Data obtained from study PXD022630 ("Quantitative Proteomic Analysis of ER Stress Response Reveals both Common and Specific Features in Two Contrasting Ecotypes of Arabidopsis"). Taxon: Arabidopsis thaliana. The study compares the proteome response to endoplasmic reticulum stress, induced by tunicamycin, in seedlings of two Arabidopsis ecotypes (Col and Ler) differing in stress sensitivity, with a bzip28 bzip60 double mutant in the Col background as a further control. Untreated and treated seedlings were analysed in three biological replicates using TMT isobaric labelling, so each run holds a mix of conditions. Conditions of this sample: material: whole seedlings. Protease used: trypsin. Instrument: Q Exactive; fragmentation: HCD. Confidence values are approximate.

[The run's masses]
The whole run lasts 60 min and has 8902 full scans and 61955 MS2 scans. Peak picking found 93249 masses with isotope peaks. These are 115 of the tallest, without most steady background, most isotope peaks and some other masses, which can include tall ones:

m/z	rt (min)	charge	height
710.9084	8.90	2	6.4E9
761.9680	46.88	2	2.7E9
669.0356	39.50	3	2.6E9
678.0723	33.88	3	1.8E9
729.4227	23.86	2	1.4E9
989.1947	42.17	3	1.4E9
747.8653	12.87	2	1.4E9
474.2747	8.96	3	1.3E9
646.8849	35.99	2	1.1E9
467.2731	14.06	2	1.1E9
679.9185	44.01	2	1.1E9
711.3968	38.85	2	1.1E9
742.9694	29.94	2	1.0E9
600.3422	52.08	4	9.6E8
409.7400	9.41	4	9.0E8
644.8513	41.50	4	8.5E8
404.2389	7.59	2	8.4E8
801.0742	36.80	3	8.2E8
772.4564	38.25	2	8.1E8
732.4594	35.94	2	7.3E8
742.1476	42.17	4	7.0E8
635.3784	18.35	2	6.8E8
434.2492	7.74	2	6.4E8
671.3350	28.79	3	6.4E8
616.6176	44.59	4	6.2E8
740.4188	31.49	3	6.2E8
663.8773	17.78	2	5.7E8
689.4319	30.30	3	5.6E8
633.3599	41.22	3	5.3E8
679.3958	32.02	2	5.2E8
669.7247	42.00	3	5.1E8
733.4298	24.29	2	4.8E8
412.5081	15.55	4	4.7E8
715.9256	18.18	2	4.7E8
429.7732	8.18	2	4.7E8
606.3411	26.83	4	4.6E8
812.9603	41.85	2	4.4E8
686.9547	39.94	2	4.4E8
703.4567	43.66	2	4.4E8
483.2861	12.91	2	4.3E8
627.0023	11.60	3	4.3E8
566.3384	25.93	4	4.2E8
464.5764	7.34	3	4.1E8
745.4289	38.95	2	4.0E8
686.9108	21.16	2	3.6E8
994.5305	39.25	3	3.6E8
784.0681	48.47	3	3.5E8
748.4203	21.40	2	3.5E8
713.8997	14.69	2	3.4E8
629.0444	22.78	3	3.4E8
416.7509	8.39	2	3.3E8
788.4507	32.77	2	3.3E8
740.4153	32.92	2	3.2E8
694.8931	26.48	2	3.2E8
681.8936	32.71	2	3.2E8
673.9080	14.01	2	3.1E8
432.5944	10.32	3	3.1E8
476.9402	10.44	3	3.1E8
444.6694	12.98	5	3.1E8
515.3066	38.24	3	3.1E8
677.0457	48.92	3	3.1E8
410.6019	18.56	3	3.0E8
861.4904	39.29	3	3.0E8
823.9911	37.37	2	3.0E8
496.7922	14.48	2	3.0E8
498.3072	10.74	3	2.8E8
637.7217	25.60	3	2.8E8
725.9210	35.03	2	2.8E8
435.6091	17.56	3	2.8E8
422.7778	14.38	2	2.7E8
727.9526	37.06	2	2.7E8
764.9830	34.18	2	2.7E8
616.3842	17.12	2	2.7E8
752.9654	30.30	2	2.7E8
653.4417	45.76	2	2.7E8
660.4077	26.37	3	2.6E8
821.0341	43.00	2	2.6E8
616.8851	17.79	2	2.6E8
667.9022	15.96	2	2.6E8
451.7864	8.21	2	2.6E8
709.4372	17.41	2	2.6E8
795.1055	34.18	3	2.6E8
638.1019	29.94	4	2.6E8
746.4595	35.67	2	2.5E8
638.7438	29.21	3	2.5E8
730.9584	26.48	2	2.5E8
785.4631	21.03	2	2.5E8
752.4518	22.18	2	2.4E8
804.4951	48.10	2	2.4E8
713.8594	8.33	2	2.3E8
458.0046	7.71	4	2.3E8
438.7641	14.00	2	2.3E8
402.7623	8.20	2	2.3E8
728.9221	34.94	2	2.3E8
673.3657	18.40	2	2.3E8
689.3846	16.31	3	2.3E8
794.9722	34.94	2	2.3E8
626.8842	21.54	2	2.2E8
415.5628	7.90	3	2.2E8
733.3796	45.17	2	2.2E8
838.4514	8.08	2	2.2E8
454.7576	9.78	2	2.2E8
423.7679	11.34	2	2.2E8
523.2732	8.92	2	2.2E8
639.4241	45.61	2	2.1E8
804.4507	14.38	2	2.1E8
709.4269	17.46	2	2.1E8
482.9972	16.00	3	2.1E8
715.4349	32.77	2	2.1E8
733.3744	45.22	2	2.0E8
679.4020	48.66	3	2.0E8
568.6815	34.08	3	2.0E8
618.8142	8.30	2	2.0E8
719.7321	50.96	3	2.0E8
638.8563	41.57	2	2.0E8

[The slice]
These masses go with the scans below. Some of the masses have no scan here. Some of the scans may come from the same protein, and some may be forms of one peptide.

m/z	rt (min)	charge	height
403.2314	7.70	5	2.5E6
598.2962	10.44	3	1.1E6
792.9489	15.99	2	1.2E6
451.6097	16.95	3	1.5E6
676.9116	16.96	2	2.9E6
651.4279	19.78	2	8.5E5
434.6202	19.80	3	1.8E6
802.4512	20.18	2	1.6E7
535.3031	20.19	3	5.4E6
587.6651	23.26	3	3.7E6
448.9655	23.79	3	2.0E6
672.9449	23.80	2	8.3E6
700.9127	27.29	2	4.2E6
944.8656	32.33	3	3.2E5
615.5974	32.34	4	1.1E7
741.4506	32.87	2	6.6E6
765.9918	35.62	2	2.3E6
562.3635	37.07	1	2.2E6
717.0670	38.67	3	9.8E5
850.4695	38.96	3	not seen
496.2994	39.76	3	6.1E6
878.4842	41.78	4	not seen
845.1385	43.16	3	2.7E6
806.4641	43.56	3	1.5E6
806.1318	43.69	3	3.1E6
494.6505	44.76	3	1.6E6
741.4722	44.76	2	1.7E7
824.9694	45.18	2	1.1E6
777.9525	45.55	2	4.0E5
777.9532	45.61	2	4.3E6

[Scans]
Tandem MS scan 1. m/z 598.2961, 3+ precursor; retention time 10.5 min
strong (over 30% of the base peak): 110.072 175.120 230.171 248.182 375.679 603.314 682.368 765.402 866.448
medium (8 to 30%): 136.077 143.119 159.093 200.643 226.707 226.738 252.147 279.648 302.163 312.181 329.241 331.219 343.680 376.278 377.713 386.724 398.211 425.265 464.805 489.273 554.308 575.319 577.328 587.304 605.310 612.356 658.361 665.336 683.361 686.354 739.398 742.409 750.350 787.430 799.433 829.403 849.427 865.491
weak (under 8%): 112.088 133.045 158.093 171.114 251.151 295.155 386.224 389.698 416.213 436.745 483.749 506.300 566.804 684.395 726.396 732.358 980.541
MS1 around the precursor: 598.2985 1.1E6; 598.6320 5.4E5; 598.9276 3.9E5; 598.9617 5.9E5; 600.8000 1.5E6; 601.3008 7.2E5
Plausible peptides:
#1 (+229.16)-VC(+57.02)NM(+15.99)LTM(+15.99)QELHR, probability 0.90
Assignments:
  175.120 y1
  312.181 y2
  425.265 y3
  554.308 y4
  682.368 y5
  829.403 y6
  329.241 b1
  489.273 b2
  603.314 b3
  750.350 b4
  158.093 y1-NH3
  295.155 y2-NH3
  665.336 y5-NH3
  765.402 y6-CH4SO
  866.448 y7-CH4SO
  686.354 b4-CH4SO
  799.433 b5-CH4SO
  575.319 a3
  110.072 immonium H
  112.088 immonium R-NH3
  133.045 immonium C(cam)
  230.171 intact tag
  683.361 y5 iso1

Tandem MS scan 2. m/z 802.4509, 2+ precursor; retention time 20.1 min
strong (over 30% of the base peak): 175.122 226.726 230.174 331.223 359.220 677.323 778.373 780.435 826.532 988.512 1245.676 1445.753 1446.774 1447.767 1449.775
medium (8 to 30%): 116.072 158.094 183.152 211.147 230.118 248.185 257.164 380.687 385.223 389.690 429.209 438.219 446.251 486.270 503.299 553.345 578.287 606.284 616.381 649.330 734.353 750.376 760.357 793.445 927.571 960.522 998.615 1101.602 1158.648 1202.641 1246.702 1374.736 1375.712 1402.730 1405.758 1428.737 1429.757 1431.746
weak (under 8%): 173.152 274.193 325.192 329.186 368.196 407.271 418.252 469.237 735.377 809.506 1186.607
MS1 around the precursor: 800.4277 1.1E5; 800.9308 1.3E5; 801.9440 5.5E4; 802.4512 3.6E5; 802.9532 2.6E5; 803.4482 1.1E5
Plausible peptides:
#1 (+229.16)-ESC(+57.02)ATPILTQVR, probability 0.99
Assignments:
  175.122 y1
  274.193 y2
  503.299 y4
  616.381 y5
  826.532 y7
  927.571 y8
  998.615 y9
  1158.648 y10
  1245.676 y11
  359.220 b1
  446.251 b2
  606.284 b3
  677.323 b4
  778.373 b5
  988.512 b7
  1101.602 b8
  1202.641 b9
  1429.757 b11
  158.094 y1-NH3
  257.164 y2-NH3
  385.223 y3-NH3
  486.270 y4-NH3
  809.506 y7-NH3
  760.357 b5-H2O
  331.223 a1
  418.252 a2
  578.287 a3
  649.330 a4
  750.376 a5
  960.522 a7
  793.445 precursor-H2O 2+
  183.152 internal PI-CO
  211.147 internal PI
  230.118 internal TQ
  329.186 internal TQV
  553.345 internal PILTQ
  230.174 intact tag

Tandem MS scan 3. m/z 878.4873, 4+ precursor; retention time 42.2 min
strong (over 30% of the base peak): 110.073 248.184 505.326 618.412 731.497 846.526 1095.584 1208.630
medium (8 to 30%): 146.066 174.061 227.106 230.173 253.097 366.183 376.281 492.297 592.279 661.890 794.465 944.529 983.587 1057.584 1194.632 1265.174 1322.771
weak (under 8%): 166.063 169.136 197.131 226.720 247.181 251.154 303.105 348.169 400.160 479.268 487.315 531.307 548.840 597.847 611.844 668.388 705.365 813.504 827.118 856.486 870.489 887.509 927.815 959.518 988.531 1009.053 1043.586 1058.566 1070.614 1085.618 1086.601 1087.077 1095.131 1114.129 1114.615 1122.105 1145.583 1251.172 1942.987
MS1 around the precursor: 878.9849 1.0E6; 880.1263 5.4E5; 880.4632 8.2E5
Plausible peptides:
#1 (+229.16)-ILLENGQSHLFQQWPELGVDDK(+229.16)EK(+229.16), probability 0.60
Assignments:
  376.281 y1
  505.326 y2
  794.465 y10 2+
  887.509 y11 2+
  487.315 y2-H2O
  110.073 immonium H
  230.173 intact tag

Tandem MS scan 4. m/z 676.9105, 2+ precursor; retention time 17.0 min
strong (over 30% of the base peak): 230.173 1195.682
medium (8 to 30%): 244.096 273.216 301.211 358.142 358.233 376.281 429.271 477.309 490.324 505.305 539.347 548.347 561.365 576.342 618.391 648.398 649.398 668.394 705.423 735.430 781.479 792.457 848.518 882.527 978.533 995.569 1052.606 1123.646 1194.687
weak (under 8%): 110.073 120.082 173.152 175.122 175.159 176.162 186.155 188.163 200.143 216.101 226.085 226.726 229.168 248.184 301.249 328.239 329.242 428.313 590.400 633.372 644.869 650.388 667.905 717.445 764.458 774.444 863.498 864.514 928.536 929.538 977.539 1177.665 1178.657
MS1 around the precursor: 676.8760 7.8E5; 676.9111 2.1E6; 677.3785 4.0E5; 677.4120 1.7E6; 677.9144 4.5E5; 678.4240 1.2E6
Plausible peptides:
#1 (+229.16)-AGFISSANK(+229.16), probability 0.99
Assignments:
  376.281 y1
  490.324 y2
  561.365 y3
  648.398 y4
  735.430 y5
  848.518 y6
  1052.606 y8
  301.211 b1
  358.233 b2
  505.305 b3
  618.391 b4
  705.423 b5
  792.457 b6
  863.498 b7
  977.539 b8
  774.444 b6-H2O
  273.216 a1
  477.309 a3
  590.400 a4
  764.458 a6
  667.905 precursor-H2O 2+
  668.394 precursor-NH3 2+
  120.082 immonium F
  230.173 intact tag
  864.514 b7 iso1

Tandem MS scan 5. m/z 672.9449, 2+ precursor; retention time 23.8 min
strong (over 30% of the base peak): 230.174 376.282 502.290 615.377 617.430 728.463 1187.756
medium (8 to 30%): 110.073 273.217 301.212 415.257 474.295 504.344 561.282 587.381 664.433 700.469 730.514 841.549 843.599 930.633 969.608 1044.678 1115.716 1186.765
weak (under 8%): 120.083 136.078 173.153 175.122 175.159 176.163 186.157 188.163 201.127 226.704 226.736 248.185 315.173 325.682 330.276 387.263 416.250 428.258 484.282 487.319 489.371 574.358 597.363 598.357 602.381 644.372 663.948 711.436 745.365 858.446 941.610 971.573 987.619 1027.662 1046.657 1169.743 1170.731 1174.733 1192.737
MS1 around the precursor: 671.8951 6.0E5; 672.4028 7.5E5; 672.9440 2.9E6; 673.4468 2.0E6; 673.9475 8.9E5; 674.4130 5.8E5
Plausible peptides:
#1 (+229.16)-ANSLILQK(+229.16), probability 0.99
Assignments:
  376.282 y1
  504.344 y2
  617.430 y3
  730.514 y4
  843.599 y5
  930.633 y6
  1044.678 y7
  301.212 b1
  415.257 b2
  502.290 b3
  615.377 b4
  728.463 b5
  841.549 b6
  969.608 b7
  487.319 y2-NH3
  484.282 b3-H2O
  597.363 b4-H2O
  711.436 b5-NH3
  273.217 a1
  387.263 a2
  474.295 a3
  587.381 a4
  700.469 a5
  941.610 a7
  664.433 precursor-NH3 2+
  201.127 internal SL
  315.173 internal NSL
  428.258 internal NSLI
  230.174 intact tag
  598.357 b4-H2O iso1

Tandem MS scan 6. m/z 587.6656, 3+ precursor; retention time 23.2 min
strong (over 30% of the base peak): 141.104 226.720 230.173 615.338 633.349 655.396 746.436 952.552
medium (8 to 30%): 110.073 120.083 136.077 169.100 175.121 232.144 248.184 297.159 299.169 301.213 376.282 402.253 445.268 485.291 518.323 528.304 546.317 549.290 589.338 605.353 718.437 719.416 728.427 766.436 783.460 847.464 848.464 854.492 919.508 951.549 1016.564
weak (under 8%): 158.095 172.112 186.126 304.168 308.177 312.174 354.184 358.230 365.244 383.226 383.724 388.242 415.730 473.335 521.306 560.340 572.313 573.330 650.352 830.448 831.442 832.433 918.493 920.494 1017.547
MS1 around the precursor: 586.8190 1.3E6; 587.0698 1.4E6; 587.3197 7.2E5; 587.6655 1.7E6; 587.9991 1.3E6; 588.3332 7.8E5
Plausible peptides:
#1 (+229.16)-ASGTSLPAQGLM(+15.99)GLGR, probability 0.99
Assignments:
  175.121 y1
  232.144 y2
  402.253 y4
  549.290 y5
  847.464 y8
  918.493 y9
  301.213 b1
  388.242 b2
  445.268 b3
  546.317 b4
  633.349 b5
  746.436 b6
  158.095 y1-NH3
  485.291 y5-CH4SO
  655.396 y7-CH4SO
  783.460 y8-CH4SO
  854.492 y9-CH4SO
  951.549 y10-CH4SO
  650.352 y13-NH3 2+
  528.304 b4-H2O
  615.338 b5-H2O
  728.427 b6-H2O
  518.323 a4
  605.353 a5
  718.437 a6
  297.159 internal PAQ
  354.184 internal PAQG
  230.173 intact tag

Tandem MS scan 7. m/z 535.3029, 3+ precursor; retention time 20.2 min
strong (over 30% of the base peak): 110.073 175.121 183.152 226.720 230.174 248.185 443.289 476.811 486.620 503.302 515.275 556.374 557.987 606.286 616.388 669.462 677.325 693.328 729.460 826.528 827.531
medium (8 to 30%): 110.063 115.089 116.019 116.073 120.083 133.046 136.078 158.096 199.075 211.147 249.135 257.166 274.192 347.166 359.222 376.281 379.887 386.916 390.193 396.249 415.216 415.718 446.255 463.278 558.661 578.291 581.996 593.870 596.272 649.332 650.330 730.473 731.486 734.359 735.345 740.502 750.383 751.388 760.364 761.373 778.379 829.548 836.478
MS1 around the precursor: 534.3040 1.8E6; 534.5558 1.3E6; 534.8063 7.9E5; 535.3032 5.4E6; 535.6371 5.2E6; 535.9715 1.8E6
The same neutral mass as scan 2, in a different charge state and at about the same time. Recurring here: that scan's b3, b4, b5, y1, y2, y4, y5 and y7.
Plausible peptides:
#1 (+229.16)-ESC(+57.02)ATPILTQVR, probability 0.99
Assignments:
  175.121 y1
  274.192 y2
  503.302 y4
  616.388 y5
  826.528 y7
  359.222 b1
  446.255 b2
  606.286 b3
  677.325 b4
  778.379 b5
  158.096 y1-NH3
  257.166 y2-NH3
  760.364 b5-H2O
  578.291 a3
  649.332 a4
  750.383 a5
  133.046 immonium C(cam)
  230.174 intact tag

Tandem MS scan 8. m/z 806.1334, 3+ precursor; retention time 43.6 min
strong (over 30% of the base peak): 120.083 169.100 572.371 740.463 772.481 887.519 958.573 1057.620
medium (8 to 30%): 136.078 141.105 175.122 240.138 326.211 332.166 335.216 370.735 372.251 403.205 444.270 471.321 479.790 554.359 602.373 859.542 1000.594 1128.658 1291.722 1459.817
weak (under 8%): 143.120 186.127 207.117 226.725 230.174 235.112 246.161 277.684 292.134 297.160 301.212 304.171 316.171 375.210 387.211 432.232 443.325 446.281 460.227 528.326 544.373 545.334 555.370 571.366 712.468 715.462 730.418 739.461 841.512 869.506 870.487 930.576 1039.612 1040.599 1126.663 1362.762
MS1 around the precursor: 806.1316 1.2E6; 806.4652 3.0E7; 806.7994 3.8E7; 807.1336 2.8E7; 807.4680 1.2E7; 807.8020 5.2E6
Plausible peptides:
#1 (+229.16)-AAVTPAFAPAYAGINGLGVSLAR, probability 0.99
Assignments:
  175.122 y1
  246.161 y2
  446.281 y4
  602.373 y6
  715.462 y7
  772.481 y8
  301.212 b1
  372.251 b2
  471.321 b3
  572.371 b4
  740.463 b6
  958.573 b8
  1126.663 b10
  528.326 y5-NH3
  1039.612 y11-NH3
  554.359 b4-H2O
  443.325 a3
  544.373 a4
  712.468 a6
  930.576 a8
  141.105 internal PA-CO
  169.100 internal PA
  207.117 internal AY-CO
  235.112 internal AY
  240.138 internal APA
  292.134 internal YAG
  316.171 internal PAF
  332.166 internal PAY
  387.211 internal PAFA
  403.205 internal APAY
  460.227 internal PAYAG
  120.083 immonium F
  136.078 immonium Y
  230.174 intact tag
  555.370 b4-H2O iso1
  1040.599 y11-NH3 iso1

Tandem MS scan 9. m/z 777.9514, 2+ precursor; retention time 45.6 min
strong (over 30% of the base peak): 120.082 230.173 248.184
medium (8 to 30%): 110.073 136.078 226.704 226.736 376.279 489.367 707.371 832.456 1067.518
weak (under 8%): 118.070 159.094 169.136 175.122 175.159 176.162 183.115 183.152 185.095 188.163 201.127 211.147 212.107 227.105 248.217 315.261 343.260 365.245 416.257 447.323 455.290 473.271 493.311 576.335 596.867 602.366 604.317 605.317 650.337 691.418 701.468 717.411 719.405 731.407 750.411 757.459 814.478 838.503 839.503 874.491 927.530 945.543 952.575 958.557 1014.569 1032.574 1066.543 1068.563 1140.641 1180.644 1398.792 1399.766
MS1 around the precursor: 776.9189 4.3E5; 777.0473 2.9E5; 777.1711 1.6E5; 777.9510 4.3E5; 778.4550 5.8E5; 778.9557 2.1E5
Plausible peptides:
#1 (+229.16)-WGMIFSDIK(+229.16), probability 0.99
Assignments:
  376.279 y1
  489.367 y2
  691.418 y4
  838.503 y5
  416.257 b1
  473.271 b2
  604.317 b3
  717.411 b4
  1066.543 b7
  576.335 a3
  120.082 immonium F
  159.094 immonium W
  230.173 intact tag

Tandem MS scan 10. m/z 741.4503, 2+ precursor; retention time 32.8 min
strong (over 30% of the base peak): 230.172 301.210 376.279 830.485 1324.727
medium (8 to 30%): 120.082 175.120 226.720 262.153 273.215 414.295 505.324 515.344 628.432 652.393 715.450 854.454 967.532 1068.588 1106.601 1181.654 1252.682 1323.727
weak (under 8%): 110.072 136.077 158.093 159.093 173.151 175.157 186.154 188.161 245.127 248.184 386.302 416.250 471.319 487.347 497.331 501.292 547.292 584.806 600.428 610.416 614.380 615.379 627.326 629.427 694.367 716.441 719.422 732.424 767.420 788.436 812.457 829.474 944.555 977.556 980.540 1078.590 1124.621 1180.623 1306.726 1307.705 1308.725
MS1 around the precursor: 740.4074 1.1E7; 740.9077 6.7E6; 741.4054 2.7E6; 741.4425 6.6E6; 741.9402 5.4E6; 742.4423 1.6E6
Plausible peptides:
#1 (+229.16)-ALTLSDFEK(+229.16), probability 0.99
Assignments:
  376.279 y1
  505.324 y2
  652.393 y3
  767.420 y4
  854.454 y5
  967.532 y6
  1068.588 y7
  301.210 b1
  414.295 b2
  515.344 b3
  628.432 b4
  830.485 b6
  977.556 b7
  1106.601 b8
  497.331 b3-H2O
  610.416 b4-H2O
  273.215 a1
  386.302 a2
  487.347 a3
  600.428 a4
  120.082 immonium F
  230.172 intact tag
  629.427 b4 iso1

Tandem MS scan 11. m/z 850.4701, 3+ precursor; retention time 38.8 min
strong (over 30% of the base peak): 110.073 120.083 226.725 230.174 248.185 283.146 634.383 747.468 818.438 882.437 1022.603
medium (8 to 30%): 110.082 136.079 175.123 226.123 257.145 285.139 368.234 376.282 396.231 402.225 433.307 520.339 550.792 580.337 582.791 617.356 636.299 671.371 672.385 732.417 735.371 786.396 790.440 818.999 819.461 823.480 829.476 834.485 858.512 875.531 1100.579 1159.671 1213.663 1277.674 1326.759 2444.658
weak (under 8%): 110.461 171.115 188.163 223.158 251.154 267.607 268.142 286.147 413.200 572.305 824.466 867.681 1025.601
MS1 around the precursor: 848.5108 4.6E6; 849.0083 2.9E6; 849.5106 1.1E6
Plausible peptides:
#1 (+229.16)-GDSM(+15.99)VFPQGLLHFQLNSGK(+229.16), probability 0.99
Assignments:
  376.282 y1
  433.307 y2
  520.339 y3
  634.383 y4
  747.468 y5
  875.531 y6
  1022.603 y7
  1159.671 y8
  580.337 y8 2+
  834.485 y13 2+
  402.225 b2
  636.299 b4
  735.371 b5
  882.437 b6
  1277.674 b10
  617.356 y4-NH3
  858.512 y6-NH3
  572.305 b4-CH4SO
  671.371 b5-CH4SO
  818.438 b6-CH4SO
  1100.579 b9-CH4SO
  1213.663 b10-CH4SO
  1326.759 b11-CH4SO
  171.115 internal GL
  223.158 internal LH-CO
  226.123 internal PQ
  251.154 internal LH
  257.145 internal HF-CO
  283.146 internal PQG
  285.139 internal HF
  396.231 internal PQGL
  413.200 internal HFQ
  110.073 immonium H
  120.083 immonium F
  230.174 intact tag
  672.385 b5-CH4SO iso1

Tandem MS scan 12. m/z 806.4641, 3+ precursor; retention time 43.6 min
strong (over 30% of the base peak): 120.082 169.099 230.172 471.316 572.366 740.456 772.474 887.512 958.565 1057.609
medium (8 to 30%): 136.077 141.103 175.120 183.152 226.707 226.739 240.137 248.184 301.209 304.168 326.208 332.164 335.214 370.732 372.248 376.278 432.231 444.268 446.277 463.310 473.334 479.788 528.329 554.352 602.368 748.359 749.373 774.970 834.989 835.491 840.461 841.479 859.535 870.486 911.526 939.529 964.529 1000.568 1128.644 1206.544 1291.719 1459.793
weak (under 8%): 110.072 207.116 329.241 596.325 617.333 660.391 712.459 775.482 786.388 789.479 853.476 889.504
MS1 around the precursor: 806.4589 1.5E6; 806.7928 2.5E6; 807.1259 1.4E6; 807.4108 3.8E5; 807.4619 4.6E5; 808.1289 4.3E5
Relative to scan 8, this peptide measures about 0.99 Da heavier. Shared peaks include that scan's b3, b4, b6, b8, y1, y4, y6 and y8.
Plausible peptides:
#1 (+229.16)-AAVTPAFAPAYAGIN(+0.98)GLGVSLAR, probability 0.95
Assignments:
  175.120 y1
  446.277 y4
  602.368 y6
  772.474 y8
  1057.609 y11
  1128.644 y12
  1291.719 y13
  1459.793 y15
  301.209 b1
  372.248 b2
  471.316 b3
  572.366 b4
  740.456 b6
  958.565 b8
  554.352 b4-H2O
  712.459 a6
  141.103 internal PA-CO
  169.099 internal PA
  240.137 internal APA
  332.164 internal PAY
  120.082 immonium F
  136.077 immonium Y
  230.172 intact tag

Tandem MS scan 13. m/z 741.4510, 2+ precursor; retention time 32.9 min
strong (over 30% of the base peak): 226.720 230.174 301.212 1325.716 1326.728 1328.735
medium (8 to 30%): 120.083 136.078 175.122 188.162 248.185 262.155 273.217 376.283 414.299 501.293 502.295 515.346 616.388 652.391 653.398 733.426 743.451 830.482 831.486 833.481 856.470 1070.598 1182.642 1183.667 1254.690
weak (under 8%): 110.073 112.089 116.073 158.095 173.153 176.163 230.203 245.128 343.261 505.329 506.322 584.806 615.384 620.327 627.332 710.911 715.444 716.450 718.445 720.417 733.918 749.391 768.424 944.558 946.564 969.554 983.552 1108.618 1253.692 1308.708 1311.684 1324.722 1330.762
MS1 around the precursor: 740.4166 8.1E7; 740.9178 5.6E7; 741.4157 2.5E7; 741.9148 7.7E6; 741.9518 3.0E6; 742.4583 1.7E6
The same precursor as scan 10 and at about the same time. The peaks in common include that scan's b1, b2, b3, b6, y1, y2 and y3.
Plausible peptides:
#1 (+229.16)-ALTLSDFEK(+229.16), probability 0.99
Assignments:
  376.283 y1
  505.329 y2
  652.391 y3
  301.212 b1
  414.299 b2
  515.346 b3
  715.444 b5
  830.482 b6
  749.391 y4-H2O
  273.217 a1
  120.083 immonium F
  230.174 intact tag

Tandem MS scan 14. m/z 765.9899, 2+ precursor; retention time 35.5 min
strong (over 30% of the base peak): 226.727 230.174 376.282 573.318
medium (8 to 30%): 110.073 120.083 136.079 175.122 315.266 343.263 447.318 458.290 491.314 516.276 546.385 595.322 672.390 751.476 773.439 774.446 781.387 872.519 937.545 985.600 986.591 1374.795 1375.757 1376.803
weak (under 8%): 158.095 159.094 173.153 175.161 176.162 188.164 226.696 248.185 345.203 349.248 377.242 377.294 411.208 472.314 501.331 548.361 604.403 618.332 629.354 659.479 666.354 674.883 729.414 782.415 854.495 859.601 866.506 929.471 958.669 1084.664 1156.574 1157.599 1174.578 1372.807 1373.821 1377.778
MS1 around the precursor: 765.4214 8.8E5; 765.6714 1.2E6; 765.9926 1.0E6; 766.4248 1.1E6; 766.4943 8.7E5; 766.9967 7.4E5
Plausible peptides:
#1 (+229.16)-LDDVTVIVAK(+229.16), probability 0.99
Assignments:
  376.282 y1
  447.318 y2
  546.385 y3
  659.479 y4
  859.601 y6
  958.669 y7
  343.263 b1
  458.290 b2
  573.318 b3
  672.390 b4
  773.439 b5
  872.519 b6
  985.600 b7
  1084.664 b8
  854.495 b6-H2O
  315.266 a1
  230.174 intact tag
  986.591 b7 iso1

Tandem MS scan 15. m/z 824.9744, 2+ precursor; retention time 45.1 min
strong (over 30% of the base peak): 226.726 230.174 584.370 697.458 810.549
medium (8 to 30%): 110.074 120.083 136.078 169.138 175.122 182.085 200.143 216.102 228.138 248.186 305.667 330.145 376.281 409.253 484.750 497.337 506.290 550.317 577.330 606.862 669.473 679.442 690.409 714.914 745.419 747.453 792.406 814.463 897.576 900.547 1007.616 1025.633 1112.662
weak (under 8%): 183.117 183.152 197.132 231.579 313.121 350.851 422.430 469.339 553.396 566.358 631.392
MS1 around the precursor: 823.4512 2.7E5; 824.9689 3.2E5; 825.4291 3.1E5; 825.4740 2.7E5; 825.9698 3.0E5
Plausible peptides:
#1 (+229.16)-GPLSLISQSQNLY, probability 0.99
Assignments:
  182.085 y1
  497.337 b3
  584.370 b4
  697.458 b5
  810.549 b6
  897.576 b7
  1025.633 b8
  1112.662 b9
  566.358 b4-H2O
  679.442 b5-H2O
  1007.616 b8-H2O
  469.339 a3
  330.145 internal SQN
  136.078 immonium Y
  230.174 intact tag

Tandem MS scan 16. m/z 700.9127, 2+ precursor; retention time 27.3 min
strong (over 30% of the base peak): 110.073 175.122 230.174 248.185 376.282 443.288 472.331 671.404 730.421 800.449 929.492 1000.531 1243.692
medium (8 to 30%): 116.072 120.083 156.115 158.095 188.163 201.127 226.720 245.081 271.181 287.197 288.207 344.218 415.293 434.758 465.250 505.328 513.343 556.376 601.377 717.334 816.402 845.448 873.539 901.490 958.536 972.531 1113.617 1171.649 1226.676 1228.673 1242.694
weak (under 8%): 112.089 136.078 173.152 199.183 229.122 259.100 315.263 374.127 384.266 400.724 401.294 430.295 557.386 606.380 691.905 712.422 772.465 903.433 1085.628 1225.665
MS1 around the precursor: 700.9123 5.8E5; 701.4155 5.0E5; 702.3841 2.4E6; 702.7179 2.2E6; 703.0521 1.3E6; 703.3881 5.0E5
Plausible peptides:
#1 (+229.16)-GGVIDEEALLR, probability 0.99
Assignments:
  175.122 y1
  288.207 y2
  401.294 y3
  472.331 y4
  601.377 y5
  730.421 y6
  845.448 y7
  958.536 y8
  287.197 b1
  344.218 b2
  443.288 b3
  556.376 b4
  671.404 b5
  800.449 b6
  929.492 b7
  1000.531 b8
  1113.617 b9
  158.095 y1-NH3
  271.181 y2-NH3
  384.266 y3-NH3
  415.293 a3
  901.490 a7
  972.531 a8
  1085.628 a9
  691.905 precursor-H2O 2+
  201.127 internal ID-CO
  229.122 internal ID
  245.081 internal DE
  259.100 internal EE
  374.127 internal DEE
  112.089 immonium R-NH3
  230.174 intact tag
  557.386 b4 iso1

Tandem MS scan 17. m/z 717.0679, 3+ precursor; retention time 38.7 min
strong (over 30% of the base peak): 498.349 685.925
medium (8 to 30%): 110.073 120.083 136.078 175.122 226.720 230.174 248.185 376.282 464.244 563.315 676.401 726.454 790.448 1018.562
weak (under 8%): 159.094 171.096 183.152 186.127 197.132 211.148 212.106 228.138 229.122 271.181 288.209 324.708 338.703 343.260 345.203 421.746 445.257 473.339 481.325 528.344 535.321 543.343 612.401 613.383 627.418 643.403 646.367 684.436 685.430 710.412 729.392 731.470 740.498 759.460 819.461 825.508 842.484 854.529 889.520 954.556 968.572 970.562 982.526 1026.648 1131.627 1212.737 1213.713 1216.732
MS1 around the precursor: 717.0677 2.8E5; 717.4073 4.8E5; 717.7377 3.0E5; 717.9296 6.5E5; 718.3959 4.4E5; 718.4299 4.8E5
Plausible peptides:
#1 (+229.16)-SM(+15.99)VINVEYNQLDPLLR, probability 0.99
Assignments:
  175.122 y1
  288.209 y2
  498.349 y4
  613.383 y5
  726.454 y6
  854.529 y7
  968.572 y8
  1131.627 y9
  464.244 b2
  563.315 b3
  676.401 b4
  790.448 b5
  889.520 b6
  1018.562 b7
  271.181 y2-NH3
  481.325 y4-NH3
  612.401 b4-CH4SO
  825.508 b6-CH4SO
  954.556 b7-CH4SO
  535.321 a3
  136.078 immonium Y
  230.174 intact tag

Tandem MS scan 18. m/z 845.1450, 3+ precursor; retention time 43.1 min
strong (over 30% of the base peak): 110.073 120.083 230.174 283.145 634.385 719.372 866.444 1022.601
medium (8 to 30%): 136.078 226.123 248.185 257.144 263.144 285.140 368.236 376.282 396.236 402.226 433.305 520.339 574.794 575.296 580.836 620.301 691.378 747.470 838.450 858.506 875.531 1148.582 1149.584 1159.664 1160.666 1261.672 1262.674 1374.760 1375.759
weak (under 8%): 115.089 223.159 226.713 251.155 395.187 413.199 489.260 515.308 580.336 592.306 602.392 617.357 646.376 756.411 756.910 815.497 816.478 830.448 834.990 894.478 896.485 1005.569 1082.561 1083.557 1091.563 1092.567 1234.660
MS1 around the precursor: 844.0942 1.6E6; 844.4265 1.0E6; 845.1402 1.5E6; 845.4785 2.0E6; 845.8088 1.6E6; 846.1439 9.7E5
Against scan 11, this peptide measures about 15.98 Da lighter. Recurring here: scan 11's y2, y3, y4, y5, y6, y7, y8 and y8 2+. Moved by the same mass: that scan's b6 to 866.444, b10 to 1261.672.
Plausible peptides:
#1 (+229.16)-GDSMVFPQGLLHFQLNSGK(+229.16), probability 0.99
Assignments:
  376.282 y1
  433.305 y2
  520.339 y3
  634.385 y4
  747.470 y5
  875.531 y6
  1022.601 y7
  1159.664 y8
  580.336 y8 2+
  402.226 b2
  489.260 b3
  620.301 b4
  719.372 b5
  866.444 b6
  1091.563 b8
  1148.582 b9
  1261.672 b10
  1374.760 b11
  756.411 b12 2+
  617.357 y4-NH3
  858.506 y6-NH3
  1005.569 y7-NH3
  592.306 a4
  691.378 a5
  838.450 a6
  223.159 internal LH-CO
  226.123 internal PQ
  251.155 internal LH
  257.144 internal HF-CO
  283.145 internal PQG
  285.140 internal HF
  396.236 internal PQGL
  413.199 internal HFQ
  646.376 internal PQGLLH
  110.073 immonium H
  120.083 immonium F
  230.174 intact tag
  580.836 y8 2+ iso1
  756.910 b12 2+ iso1
  1092.567 b8 iso1
  1149.584 b9 iso1
  1160.666 y8 iso1
  1262.674 b10 iso1
  1375.759 b11 iso1

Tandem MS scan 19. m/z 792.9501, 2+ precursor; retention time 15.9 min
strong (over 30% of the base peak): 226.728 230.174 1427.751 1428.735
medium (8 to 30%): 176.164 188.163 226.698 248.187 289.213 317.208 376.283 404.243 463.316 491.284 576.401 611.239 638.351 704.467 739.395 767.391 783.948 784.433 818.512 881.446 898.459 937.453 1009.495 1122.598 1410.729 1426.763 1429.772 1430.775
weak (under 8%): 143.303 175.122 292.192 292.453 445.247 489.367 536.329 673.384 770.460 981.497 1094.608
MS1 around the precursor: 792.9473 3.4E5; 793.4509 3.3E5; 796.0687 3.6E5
Plausible peptides:
#1 (+229.16)-SSSFENQLSK(+229.16), probability 0.99
Assignments:
  376.283 y1
  463.316 y2
  576.401 y3
  704.467 y4
  818.512 y5
  1094.608 y7
  317.208 b1
  404.243 b2
  491.284 b3
  638.351 b4
  767.391 b5
  881.446 b6
  1009.495 b7
  1122.598 b8
  289.213 a1
  739.395 a5
  981.497 a7
  783.948 precursor-H2O 2+
  784.433 precursor-NH3 2+
  230.174 intact tag

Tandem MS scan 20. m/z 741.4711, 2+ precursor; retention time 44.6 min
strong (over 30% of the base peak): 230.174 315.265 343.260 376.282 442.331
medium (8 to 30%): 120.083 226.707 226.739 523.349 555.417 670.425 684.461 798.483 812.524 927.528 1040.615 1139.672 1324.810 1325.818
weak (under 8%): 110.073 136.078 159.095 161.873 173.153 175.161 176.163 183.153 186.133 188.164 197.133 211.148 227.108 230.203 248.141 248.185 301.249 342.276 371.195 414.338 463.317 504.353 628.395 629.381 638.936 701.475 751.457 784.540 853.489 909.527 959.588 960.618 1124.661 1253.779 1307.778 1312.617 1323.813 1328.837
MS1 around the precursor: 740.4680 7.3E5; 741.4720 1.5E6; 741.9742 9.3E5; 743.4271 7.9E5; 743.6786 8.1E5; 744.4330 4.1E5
Plausible peptides:
#1 (+229.16)-IVIEQFFK(+229.16), probability 0.99
Assignments:
  376.282 y1
  523.349 y2
  670.425 y3
  798.483 y4
  927.528 y5
  1040.615 y6
  1139.672 y7
  343.260 b1
  442.331 b2
  555.417 b3
  684.461 b4
  812.524 b5
  959.588 b6
  909.527 y5-H2O
  315.265 a1
  414.338 a2
  371.195 internal IEQ
  120.083 immonium F
  230.174 intact tag

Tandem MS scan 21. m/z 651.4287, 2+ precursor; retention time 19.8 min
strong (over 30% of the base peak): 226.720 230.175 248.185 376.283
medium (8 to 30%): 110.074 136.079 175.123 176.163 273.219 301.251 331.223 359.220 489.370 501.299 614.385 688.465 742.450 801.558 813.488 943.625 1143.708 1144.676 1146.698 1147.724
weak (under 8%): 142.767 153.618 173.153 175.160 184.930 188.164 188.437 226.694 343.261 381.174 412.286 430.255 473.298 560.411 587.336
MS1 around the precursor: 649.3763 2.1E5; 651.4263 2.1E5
Plausible peptides:
#1 (+229.16)-EAAIQAIK(+229.16), probability 0.99
Assignments:
  376.283 y1
  489.370 y2
  560.411 y3
  688.465 y4
  801.558 y5
  943.625 y7
  359.220 b1
  430.255 b2
  501.299 b3
  614.385 b4
  742.450 b5
  813.488 b6
  331.223 a1
  473.298 a3
  230.175 intact tag

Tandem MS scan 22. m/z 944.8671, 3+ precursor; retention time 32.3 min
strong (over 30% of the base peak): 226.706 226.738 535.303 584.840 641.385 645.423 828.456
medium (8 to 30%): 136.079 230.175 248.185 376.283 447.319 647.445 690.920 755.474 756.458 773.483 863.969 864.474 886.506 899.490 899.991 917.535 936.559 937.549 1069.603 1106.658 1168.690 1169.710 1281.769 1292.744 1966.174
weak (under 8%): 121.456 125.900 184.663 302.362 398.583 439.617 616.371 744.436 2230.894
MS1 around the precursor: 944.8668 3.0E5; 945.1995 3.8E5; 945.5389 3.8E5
Plausible peptides:
#1 (+229.16)-RTEQPLDVLVC(+57.02)N(+0.98)AAVYQPTAK(+229.16), probability 0.99
Assignments:
  376.283 y1
  447.319 y2
  645.423 y4
  773.483 y5
  936.559 y6
  1106.658 y8
  1292.744 y10
  616.371 b3
  744.436 b4
  1069.603 b7
  535.303 b7 2+
  1168.690 b8
  584.840 b8 2+
  1281.769 b9
  641.385 b9 2+
  690.920 b10 2+
  828.456 b12 2+
  863.969 b13 2+
  899.490 b14 2+
  755.474 y5-H2O
  756.458 y5-NH3
  937.549 b6-NH3
  136.079 immonium Y
  230.175 intact tag
  864.474 b13 2+ iso1
  899.991 b14 2+ iso1
  1169.710 b8 iso1

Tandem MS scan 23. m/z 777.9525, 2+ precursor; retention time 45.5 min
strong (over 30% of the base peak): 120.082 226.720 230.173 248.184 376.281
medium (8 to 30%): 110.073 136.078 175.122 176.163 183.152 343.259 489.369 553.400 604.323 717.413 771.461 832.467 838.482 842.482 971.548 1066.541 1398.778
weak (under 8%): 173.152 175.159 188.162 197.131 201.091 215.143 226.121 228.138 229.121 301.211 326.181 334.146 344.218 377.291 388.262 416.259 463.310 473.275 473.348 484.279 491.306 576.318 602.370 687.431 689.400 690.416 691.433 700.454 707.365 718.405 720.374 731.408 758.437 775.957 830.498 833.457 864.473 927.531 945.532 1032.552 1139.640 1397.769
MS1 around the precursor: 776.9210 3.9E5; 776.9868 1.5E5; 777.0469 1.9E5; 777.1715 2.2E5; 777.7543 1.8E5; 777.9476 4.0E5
The same precursor as scan 9 and at about the same time. The peaks in common include that scan's b1, b2, b3, b4, b7, y1, y2 and y4.
Plausible peptides:
#1 (+229.16)-WGMIFSDIK(+229.16), probability 0.99
Assignments:
  376.281 y1
  489.369 y2
  691.433 y4
  838.482 y5
  1139.640 y8
  416.259 b1
  473.275 b2
  604.323 b3
  717.413 b4
  864.473 b5
  1066.541 b7
  388.262 a1
  576.318 a3
  120.082 immonium F
  230.173 intact tag
  377.291 y1 iso1
  718.405 b4 iso1

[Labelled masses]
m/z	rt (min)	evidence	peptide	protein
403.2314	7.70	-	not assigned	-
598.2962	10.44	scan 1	(+229.16)-VC(+57.02)NM(+15.99)LTM(+15.99)QELHR	PORC
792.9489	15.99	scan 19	(+229.16)-SSSFENQLSK(+229.16)	PORC
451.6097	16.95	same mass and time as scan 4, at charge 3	(+229.16)-AGFISSANK(+229.16)	GER3
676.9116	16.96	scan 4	(+229.16)-AGFISSANK(+229.16)	GER3
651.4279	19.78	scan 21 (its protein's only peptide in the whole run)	(+229.16)-EAAIQAIK(+229.16)	DIS3-like exonuclease 2 (A0A7G2E6X0) (rests on one peptide)
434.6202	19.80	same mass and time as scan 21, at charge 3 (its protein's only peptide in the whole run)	(+229.16)-EAAIQAIK(+229.16)	DIS3-like exonuclease 2 (A0A7G2E6X0) (rests on one peptide)
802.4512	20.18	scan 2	(+229.16)-ESC(+57.02)ATPILTQVR	hypothetical protein (A0A7G2FG20)
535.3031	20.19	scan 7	(+229.16)-ESC(+57.02)ATPILTQVR	hypothetical protein (A0A7G2FG20)
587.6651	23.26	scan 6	(+229.16)-ASGTSLPAQGLM(+15.99)GLGR	Peptidase A1 domain-containing protein (A0A384KZH7)
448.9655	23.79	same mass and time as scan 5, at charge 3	(+229.16)-ANSLILQK(+229.16)	USP
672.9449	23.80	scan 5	(+229.16)-ANSLILQK(+229.16)	USP
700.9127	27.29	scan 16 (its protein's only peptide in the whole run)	(+229.16)-GGVIDEEALLR	PGDH3 (rests on one peptide)
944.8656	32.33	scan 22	(+229.16)-RTEQPLDVLVC(+57.02)N(+0.98)AAVYQPTAK(+229.16)	PORC
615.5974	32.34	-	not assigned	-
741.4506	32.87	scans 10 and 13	(+229.16)-ALTLSDFEK(+229.16)	hypothetical protein (A0A7G2FG20)
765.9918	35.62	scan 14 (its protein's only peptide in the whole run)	(+229.16)-LDDVTVIVAK(+229.16)	At2g30170 (rests on one peptide)
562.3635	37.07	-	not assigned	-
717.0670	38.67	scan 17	(+229.16)-SM(+15.99)VINVEYNQLDPLLR	USP
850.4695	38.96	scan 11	(+229.16)-GDSM(+15.99)VFPQGLLHFQLNSGK(+229.16)	GER3
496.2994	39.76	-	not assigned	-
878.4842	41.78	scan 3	(+229.16)-ILLENGQSHLFQQWPELGVDDK(+229.16)EK(+229.16) (uncertain)	USP, if the peptide is right
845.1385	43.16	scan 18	(+229.16)-GDSMVFPQGLLHFQLNSGK(+229.16)	GER3
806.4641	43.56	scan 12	(+229.16)-AAVTPAFAPAYAGIN(+0.98)GLGVSLAR	GER3
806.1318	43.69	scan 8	(+229.16)-AAVTPAFAPAYAGINGLGVSLAR	GER3
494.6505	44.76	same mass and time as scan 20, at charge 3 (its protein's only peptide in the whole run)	(+229.16)-IVIEQFFK(+229.16)	2-oxoglutarate (2OG) and Fe(II)-dependent oxygenase superfamily protein (Q84K82) (rests on one peptide)
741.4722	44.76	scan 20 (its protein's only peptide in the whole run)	(+229.16)-IVIEQFFK(+229.16)	2-oxoglutarate (2OG) and Fe(II)-dependent oxygenase superfamily protein (Q84K82) (rests on one peptide)
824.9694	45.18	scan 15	(+229.16)-GPLSLISQSQNLY	Peptidase A1 domain-containing protein (A0A384KZH7)
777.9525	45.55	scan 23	(+229.16)-WGMIFSDIK(+229.16)	USP
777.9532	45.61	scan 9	(+229.16)-WGMIFSDIK(+229.16)	USP

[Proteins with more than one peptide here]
- Scans 1, 19 and 22: 3 peptides of Protochlorophyllide reductase C, chloroplastic (PORC, O48741). These scans cover residues 163-183, 281-292 and 370-379 of its 401 residues.
- Scans 2, 7, 10 and 13: 2 peptides of hypothetical protein (AT9943_LOCUS20766, A0A7G2FG20). These scans cover residues 161-172 and 233-241 of its 425 residues.
- Scans 4, 8, 11, 12 and 18: 3 peptides of Germin-like protein subfamily 3 member 3 (GER3, P94072). These scans cover residues 69-91, 121-129 and 138-156 of its 211 residues.
- Scans 5, 9, 17 and 23: 3 peptides of UDP-sugar pyrophosphorylase (USP, Q9C5I1). These scans cover residues 332-347, 472-479 and 509-517 of its 614 residues. Scan 3 may belong here too.
- Scans 6 and 15: 2 peptides of Peptidase A1 domain-containing protein (At3g54400, A0A384KZH7). These scans cover residues 198-226 of its 425 residues.